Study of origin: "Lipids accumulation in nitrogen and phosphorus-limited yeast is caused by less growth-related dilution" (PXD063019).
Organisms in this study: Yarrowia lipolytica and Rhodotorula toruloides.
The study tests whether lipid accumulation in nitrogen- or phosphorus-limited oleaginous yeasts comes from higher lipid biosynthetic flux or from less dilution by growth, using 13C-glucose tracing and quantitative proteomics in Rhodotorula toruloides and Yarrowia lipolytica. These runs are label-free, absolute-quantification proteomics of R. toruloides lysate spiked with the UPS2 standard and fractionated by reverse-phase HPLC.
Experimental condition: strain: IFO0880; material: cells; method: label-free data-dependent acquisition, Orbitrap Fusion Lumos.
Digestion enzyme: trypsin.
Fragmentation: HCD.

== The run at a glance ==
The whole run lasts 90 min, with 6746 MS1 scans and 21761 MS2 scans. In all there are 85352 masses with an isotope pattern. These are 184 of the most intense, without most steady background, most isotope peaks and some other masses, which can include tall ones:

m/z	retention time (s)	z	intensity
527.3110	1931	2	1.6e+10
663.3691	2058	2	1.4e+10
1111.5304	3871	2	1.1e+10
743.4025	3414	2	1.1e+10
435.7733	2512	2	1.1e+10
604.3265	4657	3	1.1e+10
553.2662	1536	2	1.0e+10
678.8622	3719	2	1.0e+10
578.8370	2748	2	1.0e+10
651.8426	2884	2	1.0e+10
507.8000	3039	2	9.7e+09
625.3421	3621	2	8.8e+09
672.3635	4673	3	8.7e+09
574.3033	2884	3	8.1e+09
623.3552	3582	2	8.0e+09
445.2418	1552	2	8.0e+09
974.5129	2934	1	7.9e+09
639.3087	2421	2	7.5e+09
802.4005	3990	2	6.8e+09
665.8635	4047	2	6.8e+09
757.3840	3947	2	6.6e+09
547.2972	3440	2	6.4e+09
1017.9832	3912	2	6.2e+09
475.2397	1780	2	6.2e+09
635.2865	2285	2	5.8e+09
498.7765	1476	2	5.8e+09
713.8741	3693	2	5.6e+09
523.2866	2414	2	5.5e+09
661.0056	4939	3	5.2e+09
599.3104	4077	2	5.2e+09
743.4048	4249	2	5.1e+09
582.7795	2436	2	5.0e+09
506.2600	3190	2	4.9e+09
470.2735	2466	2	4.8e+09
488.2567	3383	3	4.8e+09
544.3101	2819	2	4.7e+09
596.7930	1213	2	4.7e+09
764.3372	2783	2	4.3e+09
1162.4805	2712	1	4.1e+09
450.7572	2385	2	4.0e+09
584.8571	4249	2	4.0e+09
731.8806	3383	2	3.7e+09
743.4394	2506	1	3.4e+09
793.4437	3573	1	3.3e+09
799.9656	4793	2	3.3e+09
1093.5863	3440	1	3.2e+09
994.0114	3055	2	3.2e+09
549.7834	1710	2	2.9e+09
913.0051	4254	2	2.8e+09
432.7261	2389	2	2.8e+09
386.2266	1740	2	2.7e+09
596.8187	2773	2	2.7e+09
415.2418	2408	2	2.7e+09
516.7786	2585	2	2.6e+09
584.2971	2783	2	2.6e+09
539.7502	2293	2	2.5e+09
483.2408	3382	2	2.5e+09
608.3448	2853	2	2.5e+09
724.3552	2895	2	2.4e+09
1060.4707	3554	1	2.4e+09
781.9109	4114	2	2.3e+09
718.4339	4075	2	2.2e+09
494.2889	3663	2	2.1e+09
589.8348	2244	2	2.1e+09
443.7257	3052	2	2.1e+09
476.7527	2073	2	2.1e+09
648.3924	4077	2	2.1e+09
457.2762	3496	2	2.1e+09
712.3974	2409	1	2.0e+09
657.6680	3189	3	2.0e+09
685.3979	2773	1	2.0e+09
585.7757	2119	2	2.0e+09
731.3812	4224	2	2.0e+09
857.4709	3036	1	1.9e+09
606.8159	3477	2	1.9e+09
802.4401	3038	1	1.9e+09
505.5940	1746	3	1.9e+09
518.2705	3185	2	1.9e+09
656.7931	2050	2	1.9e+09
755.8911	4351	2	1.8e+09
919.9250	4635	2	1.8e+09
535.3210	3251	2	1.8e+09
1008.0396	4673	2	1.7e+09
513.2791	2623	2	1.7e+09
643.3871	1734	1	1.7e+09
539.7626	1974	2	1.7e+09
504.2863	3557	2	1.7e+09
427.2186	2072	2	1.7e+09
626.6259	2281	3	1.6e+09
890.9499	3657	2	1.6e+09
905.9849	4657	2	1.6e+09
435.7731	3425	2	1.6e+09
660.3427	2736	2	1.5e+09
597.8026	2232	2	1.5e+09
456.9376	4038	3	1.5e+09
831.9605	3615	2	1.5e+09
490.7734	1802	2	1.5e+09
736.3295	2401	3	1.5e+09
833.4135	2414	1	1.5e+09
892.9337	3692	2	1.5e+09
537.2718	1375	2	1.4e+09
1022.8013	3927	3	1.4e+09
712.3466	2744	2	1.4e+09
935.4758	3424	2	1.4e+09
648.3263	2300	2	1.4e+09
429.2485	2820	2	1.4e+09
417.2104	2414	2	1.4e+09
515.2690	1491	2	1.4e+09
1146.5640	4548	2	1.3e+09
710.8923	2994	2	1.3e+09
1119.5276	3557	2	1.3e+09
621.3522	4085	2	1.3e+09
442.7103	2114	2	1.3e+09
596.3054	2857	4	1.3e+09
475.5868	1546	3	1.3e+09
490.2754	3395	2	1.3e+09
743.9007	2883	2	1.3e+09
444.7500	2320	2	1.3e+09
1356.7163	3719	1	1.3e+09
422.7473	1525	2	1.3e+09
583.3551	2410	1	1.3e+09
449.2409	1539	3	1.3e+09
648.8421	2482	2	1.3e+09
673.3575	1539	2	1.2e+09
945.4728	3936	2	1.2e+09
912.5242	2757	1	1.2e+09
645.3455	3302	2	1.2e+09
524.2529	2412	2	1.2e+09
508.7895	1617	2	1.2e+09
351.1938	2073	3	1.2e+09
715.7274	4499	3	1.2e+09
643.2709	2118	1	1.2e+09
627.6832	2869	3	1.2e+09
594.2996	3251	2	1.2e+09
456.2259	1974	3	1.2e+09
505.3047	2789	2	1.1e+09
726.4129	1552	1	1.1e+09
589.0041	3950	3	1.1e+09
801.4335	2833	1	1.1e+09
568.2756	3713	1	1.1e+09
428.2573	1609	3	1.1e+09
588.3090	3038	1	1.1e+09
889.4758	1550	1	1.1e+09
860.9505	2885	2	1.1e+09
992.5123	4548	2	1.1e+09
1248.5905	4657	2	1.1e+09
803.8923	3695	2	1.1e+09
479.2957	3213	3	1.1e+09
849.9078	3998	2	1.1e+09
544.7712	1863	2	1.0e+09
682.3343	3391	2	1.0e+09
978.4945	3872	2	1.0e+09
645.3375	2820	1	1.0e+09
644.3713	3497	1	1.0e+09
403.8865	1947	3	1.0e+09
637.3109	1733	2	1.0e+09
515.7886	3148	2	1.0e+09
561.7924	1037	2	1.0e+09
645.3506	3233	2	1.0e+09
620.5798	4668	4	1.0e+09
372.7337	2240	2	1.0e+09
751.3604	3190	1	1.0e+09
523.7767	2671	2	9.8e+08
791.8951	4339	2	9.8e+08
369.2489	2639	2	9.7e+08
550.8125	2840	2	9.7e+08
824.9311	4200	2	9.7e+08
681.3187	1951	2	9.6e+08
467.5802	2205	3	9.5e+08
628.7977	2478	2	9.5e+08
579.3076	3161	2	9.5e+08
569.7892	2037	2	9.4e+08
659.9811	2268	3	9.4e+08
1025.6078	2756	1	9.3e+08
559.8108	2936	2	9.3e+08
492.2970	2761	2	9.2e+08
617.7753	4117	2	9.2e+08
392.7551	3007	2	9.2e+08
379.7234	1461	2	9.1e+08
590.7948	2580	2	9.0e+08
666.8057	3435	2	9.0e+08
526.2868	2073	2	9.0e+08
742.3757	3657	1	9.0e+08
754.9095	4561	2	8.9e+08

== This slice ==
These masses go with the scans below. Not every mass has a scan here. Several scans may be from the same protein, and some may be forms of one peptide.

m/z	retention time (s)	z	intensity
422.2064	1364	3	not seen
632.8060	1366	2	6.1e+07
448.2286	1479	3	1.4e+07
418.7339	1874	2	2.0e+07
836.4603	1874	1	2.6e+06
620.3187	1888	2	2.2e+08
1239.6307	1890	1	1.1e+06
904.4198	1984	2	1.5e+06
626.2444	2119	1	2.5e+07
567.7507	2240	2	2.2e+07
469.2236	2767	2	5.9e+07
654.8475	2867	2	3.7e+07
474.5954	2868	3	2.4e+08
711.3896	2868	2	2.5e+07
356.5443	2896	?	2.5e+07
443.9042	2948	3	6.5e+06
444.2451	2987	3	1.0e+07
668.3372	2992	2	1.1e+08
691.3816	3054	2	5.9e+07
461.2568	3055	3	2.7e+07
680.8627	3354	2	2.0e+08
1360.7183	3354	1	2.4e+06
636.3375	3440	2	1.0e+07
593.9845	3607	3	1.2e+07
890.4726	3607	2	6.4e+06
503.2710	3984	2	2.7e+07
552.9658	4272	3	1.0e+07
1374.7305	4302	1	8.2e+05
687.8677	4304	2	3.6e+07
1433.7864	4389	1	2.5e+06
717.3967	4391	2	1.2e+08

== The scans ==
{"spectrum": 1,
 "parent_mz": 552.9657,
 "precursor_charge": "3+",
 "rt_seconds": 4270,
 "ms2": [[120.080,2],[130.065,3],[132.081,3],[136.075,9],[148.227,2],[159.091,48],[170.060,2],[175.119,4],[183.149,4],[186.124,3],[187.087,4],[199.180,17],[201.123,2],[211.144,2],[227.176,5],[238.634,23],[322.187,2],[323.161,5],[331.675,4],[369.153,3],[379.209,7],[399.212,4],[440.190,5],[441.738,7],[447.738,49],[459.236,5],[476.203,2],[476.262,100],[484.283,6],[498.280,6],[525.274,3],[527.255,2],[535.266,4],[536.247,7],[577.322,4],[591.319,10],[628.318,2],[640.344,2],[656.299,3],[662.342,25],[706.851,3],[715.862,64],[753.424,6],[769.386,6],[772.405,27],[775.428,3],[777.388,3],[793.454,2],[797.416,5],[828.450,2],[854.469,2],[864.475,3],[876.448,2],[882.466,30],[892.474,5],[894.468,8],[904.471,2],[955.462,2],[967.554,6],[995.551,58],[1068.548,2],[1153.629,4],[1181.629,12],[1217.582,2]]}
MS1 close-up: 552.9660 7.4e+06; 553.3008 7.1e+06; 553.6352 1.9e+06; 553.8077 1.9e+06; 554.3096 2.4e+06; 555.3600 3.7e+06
Peak identities: 175.119 is y1 +R, 322.187 is y2 +F, 379.209 is y3 +G, 476.262 is y4 +P, 238.634 is y4++, 662.342 is y5 +W, 331.675 is y5++, 775.428 is y6 +L, 904.471 is y7 +E, 715.862 is y12++, 772.405 is y13++ +L, 227.176 is b2 +LL, 753.424 is b7, 882.466 is b8 +E, 441.738 is b8++, 995.551 is b9 +L, 498.280 is b9++, 1181.629 is b10 +W, 591.319 is b10++, 459.236 is y4-NH3, 323.161 is y5-NH3++, 706.851 is y12-H2O++, 199.180 is a2, 854.469 is a8, 967.554 is a9, 1153.629 is a10, 120.080 is Imm-F, 159.091 is Imm-W
Matches: {"LLGRPTDELWPGFR": "99%"}

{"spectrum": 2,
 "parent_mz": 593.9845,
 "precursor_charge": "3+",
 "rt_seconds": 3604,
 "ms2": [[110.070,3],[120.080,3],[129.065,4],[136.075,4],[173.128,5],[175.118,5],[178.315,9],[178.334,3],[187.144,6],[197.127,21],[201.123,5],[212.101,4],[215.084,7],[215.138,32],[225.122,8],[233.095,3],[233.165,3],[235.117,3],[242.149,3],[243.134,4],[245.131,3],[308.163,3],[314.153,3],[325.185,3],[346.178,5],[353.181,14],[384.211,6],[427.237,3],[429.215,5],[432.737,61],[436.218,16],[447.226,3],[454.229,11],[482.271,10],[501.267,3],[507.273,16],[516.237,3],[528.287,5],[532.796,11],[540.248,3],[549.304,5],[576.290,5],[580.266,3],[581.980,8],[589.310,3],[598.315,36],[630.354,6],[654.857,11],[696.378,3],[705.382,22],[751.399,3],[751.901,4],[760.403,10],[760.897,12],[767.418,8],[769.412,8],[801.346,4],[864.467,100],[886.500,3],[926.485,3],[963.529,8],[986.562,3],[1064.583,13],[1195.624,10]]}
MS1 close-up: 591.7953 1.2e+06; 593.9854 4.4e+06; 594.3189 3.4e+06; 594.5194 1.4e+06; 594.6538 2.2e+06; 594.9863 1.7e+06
Peak identities: 175.118 is y1 +R, 630.354 is y5, 767.418 is y6 +H, 384.211 is y6++, 864.467 is y7 +P, 432.737 is y7++, 963.529 is y8 +V, 482.271 is y8++, 1064.583 is y9 +T, 532.796 is y9++, 1195.624 is y10 +M, 598.315 is y10++, 654.857 is y11++ +L, 705.382 is y12++ +T, 769.412 is y13++ +Q, 243.134 is b2 +EI, 589.310 is y10-H2O++, 696.378 is y12-H2O++, 760.403 is y13-H2O++, 760.897 is y13-NH3++, 225.122 is b2-H2O, 353.181 is b3-H2O, 454.229 is b4-H2O, 215.138 is a2, 173.128 is internal TV-CO, 197.127 is internal VP, 201.123 is internal TV, 215.084 is internal MT-H2O, 233.095 is internal MT, 235.117 is internal PH, 242.149 is internal IQ, 245.131 is internal LM, 346.178 is internal TLM, 429.215 is internal MTVP, 447.226 is internal TLMT, 110.070 is Imm-H
Matches: {"EIQTLMTVPHENIVR": "99%"}

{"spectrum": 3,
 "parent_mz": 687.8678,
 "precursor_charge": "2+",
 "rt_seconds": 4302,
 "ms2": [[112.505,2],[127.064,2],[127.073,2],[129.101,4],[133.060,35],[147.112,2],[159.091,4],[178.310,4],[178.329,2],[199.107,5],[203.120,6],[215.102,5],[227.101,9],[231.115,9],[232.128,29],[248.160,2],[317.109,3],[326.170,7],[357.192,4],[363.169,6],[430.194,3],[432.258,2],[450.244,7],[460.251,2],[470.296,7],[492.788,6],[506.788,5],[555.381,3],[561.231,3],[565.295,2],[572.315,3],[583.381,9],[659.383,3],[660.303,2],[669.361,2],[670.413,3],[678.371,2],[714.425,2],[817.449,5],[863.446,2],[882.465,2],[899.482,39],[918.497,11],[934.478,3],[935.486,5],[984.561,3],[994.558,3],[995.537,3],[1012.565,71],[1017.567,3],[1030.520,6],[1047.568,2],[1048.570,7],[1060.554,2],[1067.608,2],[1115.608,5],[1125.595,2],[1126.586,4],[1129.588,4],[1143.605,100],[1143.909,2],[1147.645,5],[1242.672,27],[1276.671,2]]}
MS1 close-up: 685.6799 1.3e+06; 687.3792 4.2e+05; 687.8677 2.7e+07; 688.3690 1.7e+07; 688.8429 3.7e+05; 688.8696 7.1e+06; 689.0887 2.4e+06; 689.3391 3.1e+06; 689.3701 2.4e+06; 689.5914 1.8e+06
Peak identities: 133.060 is y1 +N, 232.128 is y2 +V, 363.169 is y3 +M, 470.296 is b4, 583.381 is b5 +L, 670.413 is b6 +S, 899.482 is b8 +ND, 450.244 is b8++, 1012.565 is b9 +I, 506.788 is b9++, 1143.605 is b10 +M, 1242.672 is b11 +V, 215.102 is y2-NH3, 994.558 is b9-H2O, 995.537 is b9-NH3, 1125.595 is b10-H2O, 1126.586 is b10-NH3, 555.381 is a5, 1115.608 is a10, 203.120 is internal MV-CO, 231.115 is internal MV, 317.109 is internal SND, 430.194 is internal LSND
Matches: {"KLDILSNDIMVN": "99%"}

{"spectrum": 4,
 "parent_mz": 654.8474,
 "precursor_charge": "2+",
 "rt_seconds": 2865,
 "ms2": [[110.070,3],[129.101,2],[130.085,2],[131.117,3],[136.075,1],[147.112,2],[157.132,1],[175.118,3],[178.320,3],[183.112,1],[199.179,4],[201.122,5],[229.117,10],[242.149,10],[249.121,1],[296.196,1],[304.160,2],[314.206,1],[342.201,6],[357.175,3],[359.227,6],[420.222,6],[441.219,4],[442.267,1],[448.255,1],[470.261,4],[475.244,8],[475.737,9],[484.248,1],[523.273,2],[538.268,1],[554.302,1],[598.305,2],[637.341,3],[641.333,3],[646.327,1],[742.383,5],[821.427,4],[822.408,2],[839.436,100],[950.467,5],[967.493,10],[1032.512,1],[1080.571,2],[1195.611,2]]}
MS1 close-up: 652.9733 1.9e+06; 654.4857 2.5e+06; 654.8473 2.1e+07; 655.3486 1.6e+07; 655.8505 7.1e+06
Peak identities: 175.118 is y1 +R, 304.160 is y2 +E, 441.219 is y3 +H, 554.302 is y4 +I, 641.333 is y5 +S, 742.383 is y6 +T, 839.436 is y7 +P, 420.222 is y7++, 967.493 is y8 +Q, 484.248 is y8++, 1080.571 is y9 +I, 1195.611 is y10 +D, 598.305 is y10++, 229.117 is b2 +LD, 342.201 is b3 +I, 470.261 is b4 +Q, 821.427 is y7-H2O, 822.408 is y7-NH3, 950.467 is y8-NH3, 475.244 is y8-H2O++, 475.737 is y8-NH3++, 201.122 is a2, 314.206 is a3, 442.267 is a4, 646.327 is parent-NH3++, 242.149 is internal IQ, 357.175 is internal DIQ, 110.070 is Imm-H
Matches: {"LDIQPTSIHER": "99%"}

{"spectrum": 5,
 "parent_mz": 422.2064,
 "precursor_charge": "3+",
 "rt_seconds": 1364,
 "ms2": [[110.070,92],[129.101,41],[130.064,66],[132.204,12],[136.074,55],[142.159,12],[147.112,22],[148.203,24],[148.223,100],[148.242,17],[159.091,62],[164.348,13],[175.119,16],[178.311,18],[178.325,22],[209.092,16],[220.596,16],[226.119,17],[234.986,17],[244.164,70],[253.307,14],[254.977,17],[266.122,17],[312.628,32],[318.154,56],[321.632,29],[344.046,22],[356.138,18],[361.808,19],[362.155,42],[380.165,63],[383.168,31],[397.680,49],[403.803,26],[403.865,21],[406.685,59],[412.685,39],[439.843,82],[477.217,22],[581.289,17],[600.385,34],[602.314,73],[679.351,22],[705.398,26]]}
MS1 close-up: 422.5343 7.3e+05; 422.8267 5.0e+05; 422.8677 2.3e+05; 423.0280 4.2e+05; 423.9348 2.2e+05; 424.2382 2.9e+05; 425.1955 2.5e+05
Peak identities: 147.112 is y1 +K, 244.164 is y2 +P, 602.314 is y5 +TEQ, 266.122 is b2 +HQ, 380.165 is b3 +N, 477.217 is b4 +P, 129.101 is y1-H2O, 362.155 is b3-H2O, 110.070 is Imm-H, 159.091 is Imm-W
Matches: {"HQNPWTEQPK": "99%"}

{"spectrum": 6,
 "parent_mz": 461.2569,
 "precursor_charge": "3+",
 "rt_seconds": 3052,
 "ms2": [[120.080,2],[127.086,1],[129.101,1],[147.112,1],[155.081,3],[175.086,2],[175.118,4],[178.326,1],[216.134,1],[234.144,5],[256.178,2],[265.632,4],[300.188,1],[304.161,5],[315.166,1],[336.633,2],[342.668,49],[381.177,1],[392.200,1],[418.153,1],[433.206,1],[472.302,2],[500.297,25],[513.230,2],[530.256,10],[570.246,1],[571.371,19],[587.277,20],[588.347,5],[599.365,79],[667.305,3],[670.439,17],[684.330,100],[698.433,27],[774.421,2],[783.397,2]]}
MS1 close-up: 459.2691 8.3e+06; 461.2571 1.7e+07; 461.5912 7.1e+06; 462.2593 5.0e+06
Peak identities: 175.118 is y1 +R, 304.161 is y2 +E, 433.206 is y3 +E, 530.256 is y4 +P, 265.632 is y4++, 587.277 is y5 +G, 684.330 is y6 +P, 342.668 is y6++, 783.397 is y7 +V, 392.200 is y7++, 256.178 is b2 +RV, 500.297 is b4 +PF, 599.365 is b5 +V, 300.188 is b5++, 698.433 is b6 +V, 513.230 is y4-NH3, 570.246 is y5-NH3, 667.305 is y6-NH3, 120.080 is b2-NH3++, 472.302 is a4, 571.371 is a5, 670.439 is a6, 127.086 is internal PG-CO, 155.081 is internal PG, 381.177 is internal PGPE
Matches: {"RVPFVVPGPEER": "99%"}

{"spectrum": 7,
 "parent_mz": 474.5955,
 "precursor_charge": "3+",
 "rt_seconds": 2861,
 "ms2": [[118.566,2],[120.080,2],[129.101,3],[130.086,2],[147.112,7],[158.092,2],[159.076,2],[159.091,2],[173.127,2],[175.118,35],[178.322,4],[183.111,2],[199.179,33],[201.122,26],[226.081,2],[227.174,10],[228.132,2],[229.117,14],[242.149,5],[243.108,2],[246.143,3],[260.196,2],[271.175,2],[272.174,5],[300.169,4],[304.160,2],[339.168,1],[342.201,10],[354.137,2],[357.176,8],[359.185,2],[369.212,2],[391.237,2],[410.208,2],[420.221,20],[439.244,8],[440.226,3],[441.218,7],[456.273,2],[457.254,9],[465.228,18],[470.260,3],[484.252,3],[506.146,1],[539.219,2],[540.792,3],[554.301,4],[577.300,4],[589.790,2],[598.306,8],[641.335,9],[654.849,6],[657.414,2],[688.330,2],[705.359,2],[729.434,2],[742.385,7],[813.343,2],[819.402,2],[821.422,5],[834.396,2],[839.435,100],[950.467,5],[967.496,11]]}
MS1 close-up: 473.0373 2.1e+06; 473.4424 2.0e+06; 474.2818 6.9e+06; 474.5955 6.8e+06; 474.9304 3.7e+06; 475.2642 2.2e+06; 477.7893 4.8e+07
Relative to scan 4, this peptide measures about 113.08 Da heavier. The two peak together, so the shorter may have broken off the longer in the ion source. The peaks in common include scan 4's y4, y5, y6, y7, y7++, y8, y8++ and y10++. Moved by the same mass: that scan's b2 to 342.201 (b3 here).
Peak identities: 175.118 is y1 +R, 304.160 is y2 +E, 441.218 is y3 +H, 554.301 is y4 +I, 641.335 is y5 +S, 742.385 is y6 +T, 839.435 is y7 +P, 420.221 is y7++, 967.496 is y8 +Q, 484.252 is y8++, 540.792 is y9++ +I, 598.306 is y10++ +D, 654.849 is y11++ +L, 227.174 is b2 +IL, 342.201 is b3 +D, 158.092 is y1-NH3, 821.422 is y7-H2O, 950.467 is y8-NH3, 589.790 is y10-NH3++, 199.179 is a2, 173.127 is internal SI-CO, 183.111 is internal SI-H2O, 201.122 is internal SI, 229.117 is internal LD, 242.149 is internal IQ, 357.176 is internal DIQ, 470.260 is internal LDIQ
Matches: {"ILDIQPTSIHER": "99%"}

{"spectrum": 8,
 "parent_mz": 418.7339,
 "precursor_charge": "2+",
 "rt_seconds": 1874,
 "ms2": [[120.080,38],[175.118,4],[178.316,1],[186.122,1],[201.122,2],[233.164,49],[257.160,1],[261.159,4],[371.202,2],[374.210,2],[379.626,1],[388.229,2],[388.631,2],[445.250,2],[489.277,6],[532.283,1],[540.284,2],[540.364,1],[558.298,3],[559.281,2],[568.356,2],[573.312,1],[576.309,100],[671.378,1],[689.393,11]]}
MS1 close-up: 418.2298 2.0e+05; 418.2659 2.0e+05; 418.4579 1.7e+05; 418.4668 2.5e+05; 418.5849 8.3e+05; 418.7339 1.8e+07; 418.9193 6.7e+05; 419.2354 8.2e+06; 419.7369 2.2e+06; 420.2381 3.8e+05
Peak identities: 175.118 is y1 +R, 388.229 is y3 +NV, 489.277 is y4 +T, 576.309 is y5 +S, 689.393 is y6 +I, 261.159 is b2 +FI, 257.160 is y2-NH3, 371.202 is y3-NH3, 558.298 is y5-H2O, 559.281 is y5-NH3, 671.378 is y6-H2O, 233.164 is a2, 201.122 is internal IS, 120.080 is Imm-F
Matches: {"FISTNVR": "99%"}

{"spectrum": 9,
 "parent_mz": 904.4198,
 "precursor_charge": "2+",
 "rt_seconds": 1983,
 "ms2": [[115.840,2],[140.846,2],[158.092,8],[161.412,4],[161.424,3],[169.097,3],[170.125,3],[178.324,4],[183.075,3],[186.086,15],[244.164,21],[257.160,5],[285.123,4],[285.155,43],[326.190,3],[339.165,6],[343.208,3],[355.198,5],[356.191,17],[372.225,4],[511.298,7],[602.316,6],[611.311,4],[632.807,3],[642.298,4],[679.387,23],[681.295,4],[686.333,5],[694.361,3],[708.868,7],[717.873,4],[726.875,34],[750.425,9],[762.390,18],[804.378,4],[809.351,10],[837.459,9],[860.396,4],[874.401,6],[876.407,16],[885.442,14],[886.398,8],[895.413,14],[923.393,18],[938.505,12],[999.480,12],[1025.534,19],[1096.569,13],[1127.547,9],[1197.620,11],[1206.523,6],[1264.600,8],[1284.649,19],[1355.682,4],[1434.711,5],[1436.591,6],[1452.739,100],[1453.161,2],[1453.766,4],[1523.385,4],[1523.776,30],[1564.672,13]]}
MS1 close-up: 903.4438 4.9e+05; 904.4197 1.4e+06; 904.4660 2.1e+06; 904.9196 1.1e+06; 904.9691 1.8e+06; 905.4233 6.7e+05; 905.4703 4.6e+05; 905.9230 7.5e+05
Against scan 5, the neutral mass is about 543.23 Da heavier. Shared peaks include scan 5's y2 and y5. Moved by the same mass: scan 5's b2 to 809.351 (b7 here), b3 to 923.393 (b8 here).
Peak identities: 244.164 is y2 +PK, 372.225 is y3 +Q, 602.316 is y5 +TE, 885.442 is y7 +PW, 999.480 is y8 +N, 1127.547 is y9 +Q, 1264.600 is y10 +H, 632.807 is y10++, 804.378 is y13++ +SQQ, 681.295 is b6, 809.351 is b7 +Q, 923.393 is b8 +N, 1206.523 is b10 +PW, 1564.672 is b13 +TEQ, 355.198 is y3-NH3, 183.075 is b2-H2O, 895.413 is parent-H2O++
Matches: {"[Acetyl]-SASQQHQNPWTEQPK": "99%"}

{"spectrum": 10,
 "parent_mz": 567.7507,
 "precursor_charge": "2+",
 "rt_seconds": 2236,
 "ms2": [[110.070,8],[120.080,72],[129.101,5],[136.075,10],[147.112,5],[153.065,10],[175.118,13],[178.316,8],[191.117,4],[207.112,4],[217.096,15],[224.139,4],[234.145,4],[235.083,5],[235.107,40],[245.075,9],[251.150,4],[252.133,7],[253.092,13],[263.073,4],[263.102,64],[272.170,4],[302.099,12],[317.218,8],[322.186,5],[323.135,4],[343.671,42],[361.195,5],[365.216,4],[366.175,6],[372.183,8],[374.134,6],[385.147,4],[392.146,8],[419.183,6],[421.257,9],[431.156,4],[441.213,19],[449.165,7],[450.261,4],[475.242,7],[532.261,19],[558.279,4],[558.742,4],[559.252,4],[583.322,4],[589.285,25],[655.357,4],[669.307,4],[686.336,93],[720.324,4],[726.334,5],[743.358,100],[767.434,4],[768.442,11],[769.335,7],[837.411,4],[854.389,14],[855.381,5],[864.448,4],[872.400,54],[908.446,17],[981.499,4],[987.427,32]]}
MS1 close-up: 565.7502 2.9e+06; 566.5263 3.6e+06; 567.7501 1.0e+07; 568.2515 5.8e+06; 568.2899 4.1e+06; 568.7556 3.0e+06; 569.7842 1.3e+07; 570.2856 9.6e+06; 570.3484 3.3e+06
Peak identities: 175.118 is y1 +R, 361.195 is y2 +W, 475.242 is y3 +N, 532.261 is y4 +G, 589.285 is y5 +G, 686.336 is y6 +P, 343.671 is y6++, 743.358 is y7 +G, 372.183 is y7++, 872.400 is y8 +E, 987.427 is y9 +D, 263.102 is b2 +FD, 392.146 is b3 +E, 449.165 is b4 +G, 669.307 is y6-NH3, 726.334 is y7-NH3, 854.389 is y8-H2O, 855.381 is y8-NH3, 374.134 is b3-H2O, 431.156 is b4-H2O, 235.107 is a2, 558.742 is parent-H2O++, 245.075 is internal DE, 302.099 is internal DEG, 120.080 is Imm-F
Matches: {"FDEGPGGNWR": "99%"}

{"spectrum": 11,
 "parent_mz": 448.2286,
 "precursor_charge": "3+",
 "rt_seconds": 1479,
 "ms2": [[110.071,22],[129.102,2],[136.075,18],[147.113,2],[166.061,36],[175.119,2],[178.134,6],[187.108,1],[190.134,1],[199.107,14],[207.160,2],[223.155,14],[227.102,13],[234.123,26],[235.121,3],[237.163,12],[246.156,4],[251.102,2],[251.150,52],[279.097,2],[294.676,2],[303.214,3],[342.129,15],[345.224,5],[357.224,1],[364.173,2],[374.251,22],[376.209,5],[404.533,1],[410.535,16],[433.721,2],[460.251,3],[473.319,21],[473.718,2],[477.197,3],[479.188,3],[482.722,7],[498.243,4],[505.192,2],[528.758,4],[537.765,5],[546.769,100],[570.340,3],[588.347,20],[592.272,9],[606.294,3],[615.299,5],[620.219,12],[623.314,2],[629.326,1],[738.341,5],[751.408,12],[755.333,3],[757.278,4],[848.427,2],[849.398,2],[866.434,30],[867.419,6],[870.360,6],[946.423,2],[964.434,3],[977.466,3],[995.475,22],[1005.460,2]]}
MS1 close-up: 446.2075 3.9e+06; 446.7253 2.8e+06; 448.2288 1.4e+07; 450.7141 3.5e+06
Peak identities: 147.113 is y1 +K, 303.214 is y2 +R, 374.251 is y3 +A, 473.319 is y4 +V, 237.163 is y4++, 588.347 is y5 +D, 294.676 is y5++, 751.408 is y6 +Y, 376.209 is y6++, 866.434 is y7 +D, 433.721 is y7++, 995.475 is y8 +E, 498.243 is y8++, 546.769 is y9++ +P, 615.299 is y10++ +H, 410.535 is y10+++, 251.150 is b2 +IH, 592.272 is b5 +PED, 755.333 is b6 +Y, 870.360 is b7 +D, 129.102 is y1-H2O, 357.224 is y3-NH3, 570.340 is y5-H2O, 848.427 is y7-H2O, 977.466 is y8-H2O, 537.765 is y9-H2O++, 606.294 is y10-H2O++, 223.155 is a2, 199.107 is internal PE-CO, 227.102 is internal PE, 235.121 is internal HP, 251.102 is internal DY-CO, 279.097 is internal DY, 342.129 is internal PED, 479.188 is internal HPED, 505.192 is internal PEDY, 620.219 is internal PEDYD, 110.071 is Imm-H, 136.075 is Imm-Y
Matches: {"IHPEDYDVARK": "99%"}

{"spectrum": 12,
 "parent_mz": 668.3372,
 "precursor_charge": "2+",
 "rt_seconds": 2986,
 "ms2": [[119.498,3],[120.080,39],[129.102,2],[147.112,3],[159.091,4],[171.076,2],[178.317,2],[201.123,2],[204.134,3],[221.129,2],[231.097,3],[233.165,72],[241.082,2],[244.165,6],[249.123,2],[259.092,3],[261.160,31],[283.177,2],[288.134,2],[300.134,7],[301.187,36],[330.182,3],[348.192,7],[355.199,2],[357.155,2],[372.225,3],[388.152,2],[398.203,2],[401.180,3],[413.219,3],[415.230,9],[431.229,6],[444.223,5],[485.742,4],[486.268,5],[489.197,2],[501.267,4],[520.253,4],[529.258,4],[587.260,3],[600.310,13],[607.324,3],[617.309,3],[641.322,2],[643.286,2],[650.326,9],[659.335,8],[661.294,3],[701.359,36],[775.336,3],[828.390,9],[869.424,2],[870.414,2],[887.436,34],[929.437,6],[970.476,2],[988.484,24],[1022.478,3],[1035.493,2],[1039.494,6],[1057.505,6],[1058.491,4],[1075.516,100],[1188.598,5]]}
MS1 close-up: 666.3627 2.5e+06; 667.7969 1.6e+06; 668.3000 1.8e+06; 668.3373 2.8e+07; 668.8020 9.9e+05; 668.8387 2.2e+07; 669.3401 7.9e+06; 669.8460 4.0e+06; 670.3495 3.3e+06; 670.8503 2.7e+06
Peak identities: 147.112 is y1 +K, 204.134 is y2 +G, 301.187 is y3 +P, 415.230 is y4 +N, 486.268 is y5 +A, 600.310 is y6 +N, 701.359 is y7 +T, 887.436 is y8 +W, 444.223 is y8++, 988.484 is y9 +T, 1075.516 is y10 +S, 1188.598 is y11 +L, 261.160 is b2 +FL, 348.192 is b3 +S, 1035.493 is b9, 129.102 is y1-H2O, 283.177 is y3-H2O, 398.203 is y4-NH3, 869.424 is y8-H2O, 870.414 is y8-NH3, 970.476 is y9-H2O, 485.742 is y9-H2O++, 1057.505 is y10-H2O, 1058.491 is y10-NH3, 529.258 is y10-H2O++, 330.182 is b3-H2O, 431.229 is b4-H2O, 617.309 is b5-H2O, 233.165 is a2, 659.335 is parent-H2O++, 201.123 is internal LS, 288.134 is internal TW, 401.180 is internal TNAN, 120.080 is Imm-F, 159.091 is Imm-W
Matches: {"FLSTWTNANPGK": "99%"}

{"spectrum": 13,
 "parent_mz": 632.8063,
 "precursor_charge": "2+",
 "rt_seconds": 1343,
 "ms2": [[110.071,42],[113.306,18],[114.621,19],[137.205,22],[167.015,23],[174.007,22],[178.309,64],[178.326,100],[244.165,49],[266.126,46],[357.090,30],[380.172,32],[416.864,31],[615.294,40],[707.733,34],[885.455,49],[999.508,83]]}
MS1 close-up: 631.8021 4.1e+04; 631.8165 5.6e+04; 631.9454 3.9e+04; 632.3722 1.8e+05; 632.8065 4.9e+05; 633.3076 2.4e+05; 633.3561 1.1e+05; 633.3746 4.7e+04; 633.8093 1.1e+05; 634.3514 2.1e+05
The same neutral mass as scan 5, at another charge and at about the same time. Shared peaks include scan 5's b2, b3 and y2.
Peak identities: 244.165 is y2 +PK, 885.455 is y7, 999.508 is y8 +N, 266.126 is b2 +HQ, 380.172 is b3 +N, 110.071 is Imm-H
Matches: {"HQNPWTEQPK": "70%"}

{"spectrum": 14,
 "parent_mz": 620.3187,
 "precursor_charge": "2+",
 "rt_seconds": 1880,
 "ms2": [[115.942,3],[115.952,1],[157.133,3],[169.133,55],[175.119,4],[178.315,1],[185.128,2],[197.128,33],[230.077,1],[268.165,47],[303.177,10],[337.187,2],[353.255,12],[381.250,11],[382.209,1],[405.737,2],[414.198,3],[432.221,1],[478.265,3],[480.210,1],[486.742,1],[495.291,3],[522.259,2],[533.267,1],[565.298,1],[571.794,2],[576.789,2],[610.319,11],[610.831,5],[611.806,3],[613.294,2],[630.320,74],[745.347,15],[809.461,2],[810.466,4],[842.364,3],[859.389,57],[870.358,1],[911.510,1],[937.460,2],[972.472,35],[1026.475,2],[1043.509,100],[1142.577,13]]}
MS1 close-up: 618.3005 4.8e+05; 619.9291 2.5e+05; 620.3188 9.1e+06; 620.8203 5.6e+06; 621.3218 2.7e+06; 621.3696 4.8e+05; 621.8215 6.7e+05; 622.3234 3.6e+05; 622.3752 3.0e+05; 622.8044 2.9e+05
Peak identities: 175.119 is y1 +R, 303.177 is y2 +Q, 432.221 is y3 +E, 533.267 is y4 +T, 630.320 is y5 +P, 745.347 is y6 +D, 859.389 is y7 +N, 972.472 is y8 +I, 486.742 is y8++, 1043.509 is y9 +A, 522.259 is y9++, 1142.577 is y10 +V, 571.794 is y10++, 197.128 is b2 +PV, 268.165 is b3 +A, 381.250 is b4 +I, 495.291 is b5 +N, 610.319 is b6 +D, 937.460 is b9 +PTE, 613.294 is y5-NH3, 842.364 is y7-NH3, 1026.475 is y9-NH3, 478.265 is b5-NH3, 169.133 is a2, 353.255 is a4, 611.806 is parent-NH3++, 157.133 is internal AI-CO, 185.128 is internal AI, 230.077 is internal ND, 414.198 is internal AIND
Matches: {"PVAINDPTEQR": "99%"}

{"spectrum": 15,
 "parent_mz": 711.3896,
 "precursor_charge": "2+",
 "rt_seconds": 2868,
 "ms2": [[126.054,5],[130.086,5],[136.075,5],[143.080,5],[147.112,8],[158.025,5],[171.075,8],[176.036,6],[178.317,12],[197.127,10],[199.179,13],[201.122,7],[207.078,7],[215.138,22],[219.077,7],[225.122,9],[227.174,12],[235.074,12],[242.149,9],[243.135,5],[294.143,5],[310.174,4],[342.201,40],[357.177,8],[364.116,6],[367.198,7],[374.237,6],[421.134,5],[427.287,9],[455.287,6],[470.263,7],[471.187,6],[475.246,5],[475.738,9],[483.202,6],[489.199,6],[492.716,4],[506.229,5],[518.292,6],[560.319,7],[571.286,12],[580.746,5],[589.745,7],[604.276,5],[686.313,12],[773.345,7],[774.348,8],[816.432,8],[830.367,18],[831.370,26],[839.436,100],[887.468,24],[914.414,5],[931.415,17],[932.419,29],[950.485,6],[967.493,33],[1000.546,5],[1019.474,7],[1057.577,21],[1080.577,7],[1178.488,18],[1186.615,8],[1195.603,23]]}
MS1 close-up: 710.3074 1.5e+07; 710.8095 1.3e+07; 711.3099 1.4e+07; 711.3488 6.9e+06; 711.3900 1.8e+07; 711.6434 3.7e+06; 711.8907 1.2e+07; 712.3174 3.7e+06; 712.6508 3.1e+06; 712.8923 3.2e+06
Same neutral mass as scan 7, in a different charge state and at about the same time. The peaks in common include scan 7's b2, b3, y7 and y8.
Peak identities: 839.436 is y7, 967.493 is y8 +Q, 1080.577 is y9 +I, 1195.603 is y10 +D, 227.174 is b2 +IL, 342.201 is b3 +D, 455.287 is b4 +I, 475.246 is y8-H2O++, 475.738 is y8-NH3++, 199.179 is a2, 427.287 is a4, 357.177 is internal DIQ, 470.263 is internal LDIQ
Matches: {"ILDIQPTSIHER": "90%"}
Probable co-eluting peptide: M[Oxidation]SEGLAQQWGAVK (2+, m/z 710.85): 147.112 is y1, 235.074 is b2, 364.116 is b3, 374.237 is y4, 421.134 is b4, 560.319 is y5, 816.432 is y7, 887.468 is y8, 1057.577 is y10, 1186.615 is y11

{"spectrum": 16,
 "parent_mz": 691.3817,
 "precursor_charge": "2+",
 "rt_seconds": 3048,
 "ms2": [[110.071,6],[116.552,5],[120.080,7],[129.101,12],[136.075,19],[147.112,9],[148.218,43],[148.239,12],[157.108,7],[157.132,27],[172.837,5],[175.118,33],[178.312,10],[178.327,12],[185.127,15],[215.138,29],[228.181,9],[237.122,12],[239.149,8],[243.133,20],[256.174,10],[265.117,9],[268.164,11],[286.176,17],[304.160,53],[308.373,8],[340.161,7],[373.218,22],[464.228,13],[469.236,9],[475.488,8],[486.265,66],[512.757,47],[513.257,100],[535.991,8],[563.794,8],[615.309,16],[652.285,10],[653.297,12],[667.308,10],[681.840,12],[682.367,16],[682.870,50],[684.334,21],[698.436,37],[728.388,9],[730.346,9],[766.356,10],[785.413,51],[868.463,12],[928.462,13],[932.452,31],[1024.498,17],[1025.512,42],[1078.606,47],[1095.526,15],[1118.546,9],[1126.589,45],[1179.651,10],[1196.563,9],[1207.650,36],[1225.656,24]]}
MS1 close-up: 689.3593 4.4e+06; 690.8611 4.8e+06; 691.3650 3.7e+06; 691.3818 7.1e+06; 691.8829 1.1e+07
Same neutral mass as scan 6, in a different charge state and at about the same time. Shared peaks include that scan's b2, b6, y1, y2 and y6.
Peak identities: 175.118 is y1 +R, 304.160 is y2 +E, 684.334 is y6, 1126.589 is y10, 563.794 is y10++, 1225.656 is y11 +V, 256.174 is b2 +RV, 698.436 is b6, 1078.606 is b10, 1207.650 is b11 +E, 157.108 is y1-H2O, 667.308 is y6-NH3, 239.149 is b2-NH3, 228.181 is a2, 1179.651 is a11, 682.367 is parent-H2O++, 682.870 is parent-NH3++, 120.080 is Imm-F
Matches: {"RVPFVVPGPEER": "90%"}

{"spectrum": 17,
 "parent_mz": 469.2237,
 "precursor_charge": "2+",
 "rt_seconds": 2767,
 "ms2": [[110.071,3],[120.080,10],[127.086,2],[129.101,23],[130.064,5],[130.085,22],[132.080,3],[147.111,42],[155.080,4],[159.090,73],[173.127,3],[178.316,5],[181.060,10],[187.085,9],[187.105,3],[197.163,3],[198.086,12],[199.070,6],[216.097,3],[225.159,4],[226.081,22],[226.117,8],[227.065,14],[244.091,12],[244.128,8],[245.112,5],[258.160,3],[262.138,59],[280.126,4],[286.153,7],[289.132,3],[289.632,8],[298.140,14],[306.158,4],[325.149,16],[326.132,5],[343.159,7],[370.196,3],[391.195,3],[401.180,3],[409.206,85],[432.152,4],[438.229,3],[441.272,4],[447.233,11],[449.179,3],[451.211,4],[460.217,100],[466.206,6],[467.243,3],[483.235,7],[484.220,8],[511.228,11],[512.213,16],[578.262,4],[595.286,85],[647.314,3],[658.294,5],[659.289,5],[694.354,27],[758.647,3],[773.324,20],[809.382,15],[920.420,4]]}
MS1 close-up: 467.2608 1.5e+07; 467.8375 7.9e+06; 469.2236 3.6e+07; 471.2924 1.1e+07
Peak identities: 147.111 is y1 +K, 262.138 is y2 +D, 409.206 is y3 +F, 595.286 is y4 +W, 694.354 is y5 +V, 809.382 is y6 +D, 244.091 is b2 +QD, 343.159 is b3 +V, 129.101 is y1-H2O, 130.085 is y1-NH3, 244.128 is y2-H2O, 245.112 is y2-NH3, 391.195 is y3-H2O, 578.262 is y4-NH3, 289.632 is y4-NH3++, 226.081 is b2-H2O, 227.065 is b2-NH3, 325.149 is b3-H2O, 326.132 is b3-NH3, 511.228 is b4-H2O, 512.213 is b4-NH3, 658.294 is b5-H2O, 773.324 is b6-H2O, 216.097 is a2, 460.217 is parent-H2O++, 258.160 is internal VW-CO, 286.153 is internal VW, 401.180 is internal DVW, 449.179 is internal WFD, 120.080 is Imm-F, 159.090 is Imm-W
Matches: {"QDVWFDK": "99%"}

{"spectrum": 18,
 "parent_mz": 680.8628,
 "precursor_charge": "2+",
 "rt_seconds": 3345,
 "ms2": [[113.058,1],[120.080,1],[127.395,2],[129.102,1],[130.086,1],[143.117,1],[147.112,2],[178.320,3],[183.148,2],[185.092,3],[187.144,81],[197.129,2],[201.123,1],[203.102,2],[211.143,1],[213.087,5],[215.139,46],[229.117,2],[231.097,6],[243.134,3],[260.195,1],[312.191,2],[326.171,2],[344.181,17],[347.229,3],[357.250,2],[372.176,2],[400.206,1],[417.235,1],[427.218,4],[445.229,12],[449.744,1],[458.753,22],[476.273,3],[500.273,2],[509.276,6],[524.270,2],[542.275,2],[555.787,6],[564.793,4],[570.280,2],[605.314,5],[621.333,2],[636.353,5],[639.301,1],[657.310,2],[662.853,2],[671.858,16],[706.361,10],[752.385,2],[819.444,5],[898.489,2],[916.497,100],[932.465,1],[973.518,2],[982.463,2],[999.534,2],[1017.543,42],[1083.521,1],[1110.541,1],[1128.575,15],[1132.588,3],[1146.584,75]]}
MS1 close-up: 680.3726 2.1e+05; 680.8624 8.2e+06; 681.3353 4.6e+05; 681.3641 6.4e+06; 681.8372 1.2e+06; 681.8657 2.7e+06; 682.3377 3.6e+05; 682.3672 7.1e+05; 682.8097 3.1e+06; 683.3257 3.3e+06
Peak identities: 147.112 is y1 +K, 260.195 is y2 +L, 347.229 is y3 +S, 476.273 is y4 +E, 605.314 is y5 +E, 706.361 is y6 +T, 819.444 is y7 +L, 916.497 is y8 +P, 458.753 is y8++, 1017.543 is y9 +T, 509.276 is y9++, 1146.584 is y10 +E, 215.139 is b2 +TL, 344.181 is b3 +E, 445.229 is b4 +T, 542.275 is b5 +P, 129.102 is y1-H2O, 130.086 is y1-NH3, 898.489 is y8-H2O, 449.744 is y8-H2O++, 999.534 is y9-H2O, 500.273 is y9-H2O++, 1128.575 is y10-H2O, 564.793 is y10-H2O++, 621.333 is y11-H2O++, 197.129 is b2-H2O, 326.171 is b3-H2O, 427.218 is b4-H2O, 524.270 is b5-H2O, 1083.521 is b10-H2O, 187.144 is a2, 417.235 is a4, 671.858 is parent-H2O++, 183.148 is internal PL-CO, 201.123 is internal SL, 203.102 is internal ET-CO, 211.143 is internal PL, 213.087 is internal ET-H2O, 231.097 is internal ET, 243.134 is internal LE, 312.191 is internal TPL, 570.280 is internal PLTEE, 657.310 is internal PLTEES
Matches: {"TLETPLTEESLK": "99%"}

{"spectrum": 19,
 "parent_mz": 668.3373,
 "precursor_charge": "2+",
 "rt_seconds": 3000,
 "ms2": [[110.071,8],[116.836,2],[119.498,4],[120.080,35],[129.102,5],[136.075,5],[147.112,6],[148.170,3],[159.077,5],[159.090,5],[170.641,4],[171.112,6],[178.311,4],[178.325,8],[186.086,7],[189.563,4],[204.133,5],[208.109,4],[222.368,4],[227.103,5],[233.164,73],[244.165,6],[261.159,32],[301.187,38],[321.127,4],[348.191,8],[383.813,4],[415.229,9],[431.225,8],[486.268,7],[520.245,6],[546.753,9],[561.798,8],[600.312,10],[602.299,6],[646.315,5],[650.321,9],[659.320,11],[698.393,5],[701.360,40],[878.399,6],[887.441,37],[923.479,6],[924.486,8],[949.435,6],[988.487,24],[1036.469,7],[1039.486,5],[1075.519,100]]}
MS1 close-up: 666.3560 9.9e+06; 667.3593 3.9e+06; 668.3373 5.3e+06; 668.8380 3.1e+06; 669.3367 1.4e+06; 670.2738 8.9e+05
The same precursor as scan 12 and at about the same time. Recurring here: scan 12's y3, y4, y5, y6, y7, y8, y9 and y10.
Peak identities: 147.112 is y1 +K, 204.133 is y2 +G, 301.187 is y3 +P, 415.229 is y4 +N, 486.268 is y5 +A, 600.312 is y6 +N, 701.360 is y7 +T, 887.441 is y8 +W, 988.487 is y9 +T, 1075.519 is y10 +S, 261.159 is b2 +FL, 348.191 is b3 +S, 129.102 is y1-H2O, 431.225 is b4-H2O, 233.164 is a2, 186.086 is internal NA, 120.080 is Imm-F, 159.090 is Imm-W
Matches: {"FLSTWTNANPGK": "99%"}

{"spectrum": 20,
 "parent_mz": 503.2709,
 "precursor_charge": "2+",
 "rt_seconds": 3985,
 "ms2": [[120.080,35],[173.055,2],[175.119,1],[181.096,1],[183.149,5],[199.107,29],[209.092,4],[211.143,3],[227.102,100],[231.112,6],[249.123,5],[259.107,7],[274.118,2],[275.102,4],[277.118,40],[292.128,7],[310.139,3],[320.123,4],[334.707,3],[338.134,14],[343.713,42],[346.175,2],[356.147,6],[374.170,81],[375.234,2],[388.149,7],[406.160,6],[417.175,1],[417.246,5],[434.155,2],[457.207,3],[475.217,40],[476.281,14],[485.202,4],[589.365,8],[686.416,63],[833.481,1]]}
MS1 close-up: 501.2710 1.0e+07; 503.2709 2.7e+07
Peak identities: 175.119 is y1 +R, 375.234 is y3 +SL, 476.281 is y4 +T, 589.365 is y5 +I, 686.416 is y6 +P, 343.713 is y6++, 833.481 is y7 +F, 417.246 is y7++, 173.055 is b2 +N[Deamidated]G, 320.123 is b3 +F, 417.175 is b4 +P, 334.707 is y6-H2O++, 292.128 is a3, 120.080 is Imm-F
Matches: {"N[Deamidated]GFPITSLR": "98%"}

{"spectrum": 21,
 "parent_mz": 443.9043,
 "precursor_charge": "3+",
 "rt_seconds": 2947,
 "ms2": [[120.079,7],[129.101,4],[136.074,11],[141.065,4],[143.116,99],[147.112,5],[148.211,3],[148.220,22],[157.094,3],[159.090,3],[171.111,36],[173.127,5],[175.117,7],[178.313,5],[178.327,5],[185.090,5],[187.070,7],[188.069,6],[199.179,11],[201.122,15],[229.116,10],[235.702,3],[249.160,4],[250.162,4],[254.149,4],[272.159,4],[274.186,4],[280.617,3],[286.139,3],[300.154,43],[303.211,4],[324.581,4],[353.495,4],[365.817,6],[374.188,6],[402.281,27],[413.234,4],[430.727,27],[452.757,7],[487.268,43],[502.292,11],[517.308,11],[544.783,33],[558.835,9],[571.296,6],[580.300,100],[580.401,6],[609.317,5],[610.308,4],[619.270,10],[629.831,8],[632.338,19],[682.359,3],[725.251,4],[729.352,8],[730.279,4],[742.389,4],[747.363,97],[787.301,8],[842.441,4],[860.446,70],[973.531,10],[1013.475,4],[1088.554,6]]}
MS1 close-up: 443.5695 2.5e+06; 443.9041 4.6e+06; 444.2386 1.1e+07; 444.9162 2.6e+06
Peak identities: 147.112 is y1 +K, 303.211 is y2 +R, 402.281 is y3 +V, 517.308 is y4 +D, 632.338 is y5 +D, 747.363 is y6 +D, 374.188 is y6++, 860.446 is y7 +L, 430.727 is y7++, 973.531 is y8 +L, 487.268 is y8++, 1088.554 is y9 +D, 544.783 is y9++, 580.300 is y10++ +A, 629.831 is y11++ +V, 171.111 is b2 +AV, 129.101 is y1-H2O, 729.352 is y6-H2O, 842.441 is y7-H2O, 571.296 is y10-H2O++, 143.116 is a2, 187.070 is internal AD, 201.122 is internal DL-CO, 229.116 is internal DL, 286.139 is internal VAD, 300.154 is internal ADL
Matches: {"AVADLLDDDVRK": "99%"}

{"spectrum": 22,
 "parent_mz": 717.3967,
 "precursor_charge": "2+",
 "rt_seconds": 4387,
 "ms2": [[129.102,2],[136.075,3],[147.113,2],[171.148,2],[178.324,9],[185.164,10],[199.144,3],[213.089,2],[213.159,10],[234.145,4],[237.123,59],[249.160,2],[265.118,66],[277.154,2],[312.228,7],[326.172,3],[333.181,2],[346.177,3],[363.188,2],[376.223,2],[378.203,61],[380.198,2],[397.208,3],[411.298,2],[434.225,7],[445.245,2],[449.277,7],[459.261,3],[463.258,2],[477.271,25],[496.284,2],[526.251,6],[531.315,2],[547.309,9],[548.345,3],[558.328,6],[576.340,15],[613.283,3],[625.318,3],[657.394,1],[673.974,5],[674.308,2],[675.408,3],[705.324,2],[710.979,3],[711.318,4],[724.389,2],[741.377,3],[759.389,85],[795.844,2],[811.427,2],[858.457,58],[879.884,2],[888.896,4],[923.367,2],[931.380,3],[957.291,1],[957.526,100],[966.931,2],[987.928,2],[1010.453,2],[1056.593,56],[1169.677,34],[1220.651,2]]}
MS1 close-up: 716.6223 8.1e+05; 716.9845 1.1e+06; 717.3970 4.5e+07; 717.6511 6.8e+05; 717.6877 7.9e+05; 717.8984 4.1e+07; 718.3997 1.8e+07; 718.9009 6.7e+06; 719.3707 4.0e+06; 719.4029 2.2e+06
Peak identities: 147.113 is y1 +K, 234.145 is y2 +S, 363.188 is y3 +E, 434.225 is y4 +A, 547.309 is y5 +I, 759.389 is y7 +PD, 380.198 is y7++, 858.457 is y8 +V, 957.526 is y9 +V, 1056.593 is y10 +V, 1169.677 is y11 +L, 265.118 is b2 +TY, 378.203 is b3 +L, 477.271 is b4 +V, 576.340 is b5 +V, 675.408 is b6 +V, 129.102 is y1-H2O, 741.377 is y7-H2O, 459.261 is b4-H2O, 558.328 is b5-H2O, 657.394 is b6-H2O, 237.123 is a2, 449.277 is a4, 548.345 is a5, 171.148 is internal VV-CO, 185.164 is internal LV-CO, 199.144 is internal VV, 213.089 is internal PD, 213.159 is internal LV, 249.160 is internal YL-CO, 277.154 is internal YL, 312.228 is internal LVV, 326.172 is internal PDI, 376.223 is internal YLV, 397.208 is internal PDIA, 411.298 is internal LVVV, 526.251 is internal PDIAE, 613.283 is internal PDIAES, 136.075 is Imm-Y
Matches: {"TYLVVVPDIAESK": "99%"}

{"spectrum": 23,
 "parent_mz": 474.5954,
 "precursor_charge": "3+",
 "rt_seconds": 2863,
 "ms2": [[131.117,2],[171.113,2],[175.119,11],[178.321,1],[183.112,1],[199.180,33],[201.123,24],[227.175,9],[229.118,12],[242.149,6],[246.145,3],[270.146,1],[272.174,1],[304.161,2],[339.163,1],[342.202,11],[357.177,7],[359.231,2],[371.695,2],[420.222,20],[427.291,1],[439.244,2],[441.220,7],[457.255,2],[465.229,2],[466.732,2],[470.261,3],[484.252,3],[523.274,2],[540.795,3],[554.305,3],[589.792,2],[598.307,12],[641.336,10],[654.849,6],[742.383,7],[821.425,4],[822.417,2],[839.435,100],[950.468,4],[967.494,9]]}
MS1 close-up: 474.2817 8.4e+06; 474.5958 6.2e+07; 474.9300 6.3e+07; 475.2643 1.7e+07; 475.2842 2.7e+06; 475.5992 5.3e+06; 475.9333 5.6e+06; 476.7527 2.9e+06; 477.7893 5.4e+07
The same neutral mass as scan 15, at another charge and at about the same time. Recurring here: that scan's b2, b3, y7 and y8.
Peak identities: 175.119 is y1 +R, 304.161 is y2 +E, 441.220 is y3 +H, 554.305 is y4 +I, 641.336 is y5 +S, 742.383 is y6 +T, 371.695 is y6++, 839.435 is y7 +P, 420.222 is y7++, 967.494 is y8 +Q, 484.252 is y8++, 540.795 is y9++ +I, 598.307 is y10++ +D, 654.849 is y11++ +L, 227.175 is b2 +IL, 342.202 is b3 +D, 821.425 is y7-H2O, 822.417 is y7-NH3, 950.468 is y8-NH3, 589.792 is y10-NH3++, 199.180 is a2, 183.112 is internal SI-H2O, 201.123 is internal SI, 229.118 is internal LD, 242.149 is internal IQ, 357.177 is internal DIQ, 470.261 is internal LDIQ
Matches: {"ILDIQPTSIHER": "99%"}

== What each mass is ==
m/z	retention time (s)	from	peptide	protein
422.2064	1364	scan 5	HQNPWTEQPK	YCII-related domain-containing protein (A0A2T0A4D5)
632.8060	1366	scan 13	HQNPWTEQPK (uncertain)	YCII-related domain-containing protein (A0A2T0A4D5), if the peptide is right
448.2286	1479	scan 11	IHPEDYDVARK	Transcription elongation factor SPT6 (A0A0K3CCM4)
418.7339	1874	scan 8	FISTNVR	Fructose-1,6-bisphosphatase (A0A0K3CLG1)
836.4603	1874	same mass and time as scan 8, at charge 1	FISTNVR	Fructose-1,6-bisphosphatase (A0A0K3CLG1)
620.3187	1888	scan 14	PVAINDPTEQR	Tyrosine aminotransferase (A0A2T0A5M2)
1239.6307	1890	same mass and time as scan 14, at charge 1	PVAINDPTEQR	Tyrosine aminotransferase (A0A2T0A5M2)
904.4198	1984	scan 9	[Acetyl]-SASQQHQNPWTEQPK	YCII-related domain-containing protein (A0A2T0A4D5)
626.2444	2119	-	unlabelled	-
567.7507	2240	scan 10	FDEGPGGNWR	Tyrosine aminotransferase (A0A2T0A5M2)
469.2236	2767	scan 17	QDVWFDK	Transcription elongation factor SPT6 (A0A0K3CCM4)
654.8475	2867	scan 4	LDIQPTSIHER	Fructose-1,6-bisphosphatase (A0A0K3CLG1)
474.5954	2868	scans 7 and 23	ILDIQPTSIHER	Fructose-1,6-bisphosphatase (A0A0K3CLG1)
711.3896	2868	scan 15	ILDIQPTSIHER	Fructose-1,6-bisphosphatase (A0A0K3CLG1)
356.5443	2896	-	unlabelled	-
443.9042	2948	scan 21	AVADLLDDDVRK	Transcription elongation factor SPT6 (A0A0K3CCM4)
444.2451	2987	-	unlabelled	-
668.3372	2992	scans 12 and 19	FLSTWTNANPGK	Transcription elongation factor SPT6 (A0A0K3CCM4)
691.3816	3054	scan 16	RVPFVVPGPEER	Transcription elongation factor SPT6 (A0A0K3CCM4)
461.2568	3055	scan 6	RVPFVVPGPEER	Transcription elongation factor SPT6 (A0A0K3CCM4)
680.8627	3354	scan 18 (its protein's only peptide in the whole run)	TLETPLTEESLK	CCT-theta (A0A2T0AG36) (rests on one peptide)
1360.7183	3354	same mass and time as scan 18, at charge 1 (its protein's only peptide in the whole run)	TLETPLTEESLK	CCT-theta (A0A2T0AG36) (rests on one peptide)
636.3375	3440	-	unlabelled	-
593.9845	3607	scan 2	EIQTLMTVPHENIVR	cyclin-dependent kinase (A0A061AV61)
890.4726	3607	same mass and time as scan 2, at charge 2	EIQTLMTVPHENIVR	cyclin-dependent kinase (A0A061AV61)
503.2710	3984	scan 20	N[Deamidated]GFPITSLR	cyclin-dependent kinase (A0A061AV61)
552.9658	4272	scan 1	LLGRPTDELWPGFR	cyclin-dependent kinase (A0A061AV61)
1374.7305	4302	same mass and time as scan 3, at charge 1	KLDILSNDIMVN	Fructose-1,6-bisphosphatase (A0A0K3CLG1)
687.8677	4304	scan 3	KLDILSNDIMVN	Fructose-1,6-bisphosphatase (A0A0K3CLG1)
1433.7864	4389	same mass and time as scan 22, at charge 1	TYLVVVPDIAESK	YCII-related domain-containing protein (A0A2T0A4D5)
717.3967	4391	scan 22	TYLVVVPDIAESK	YCII-related domain-containing protein (A0A2T0A4D5)

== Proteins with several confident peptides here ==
- Scans 1, 2 and 20: 3 peptides of cyclin-dependent kinase (RHTO0S_06e02256g, A0A061AV61). These scans cover residues 140-163 and 317-330 of its 429 residues.
- Scans 3, 4, 7, 8, 15 and 23: 4 peptides of Fructose-1,6-bisphosphatase (FGENESH: predicted gene_7.297, A0A0K3CLG1). These scans cover residues 49-55, 78-89 and 307-318 of its 339 residues.
- Scans 5, 9 and 22: 3 peptides of YCII-related domain-containing protein (AAT19DRAFT_16801, A0A2T0A4D5). These scans cover residues 32-46 and 53-65 of its 146 residues. Scan 13 may belong here too.
- Scans 6, 11, 12, 16, 17, 19 and 21: 5 peptides of Transcription elongation factor SPT6 (FGENESH: predicted gene_3.629, A0A0K3CCM4). These scans cover residues 1041-1051, 1072-1083, 1123-1134, 1232-1238 and 1375-1386 of its 1558 residues.
- Scans 10 and 14: 2 peptides of Tyrosine aminotransferase (AAT19DRAFT_16065, A0A2T0A5M2). These scans cover residues 3-13 and 112-121 of its 450 residues.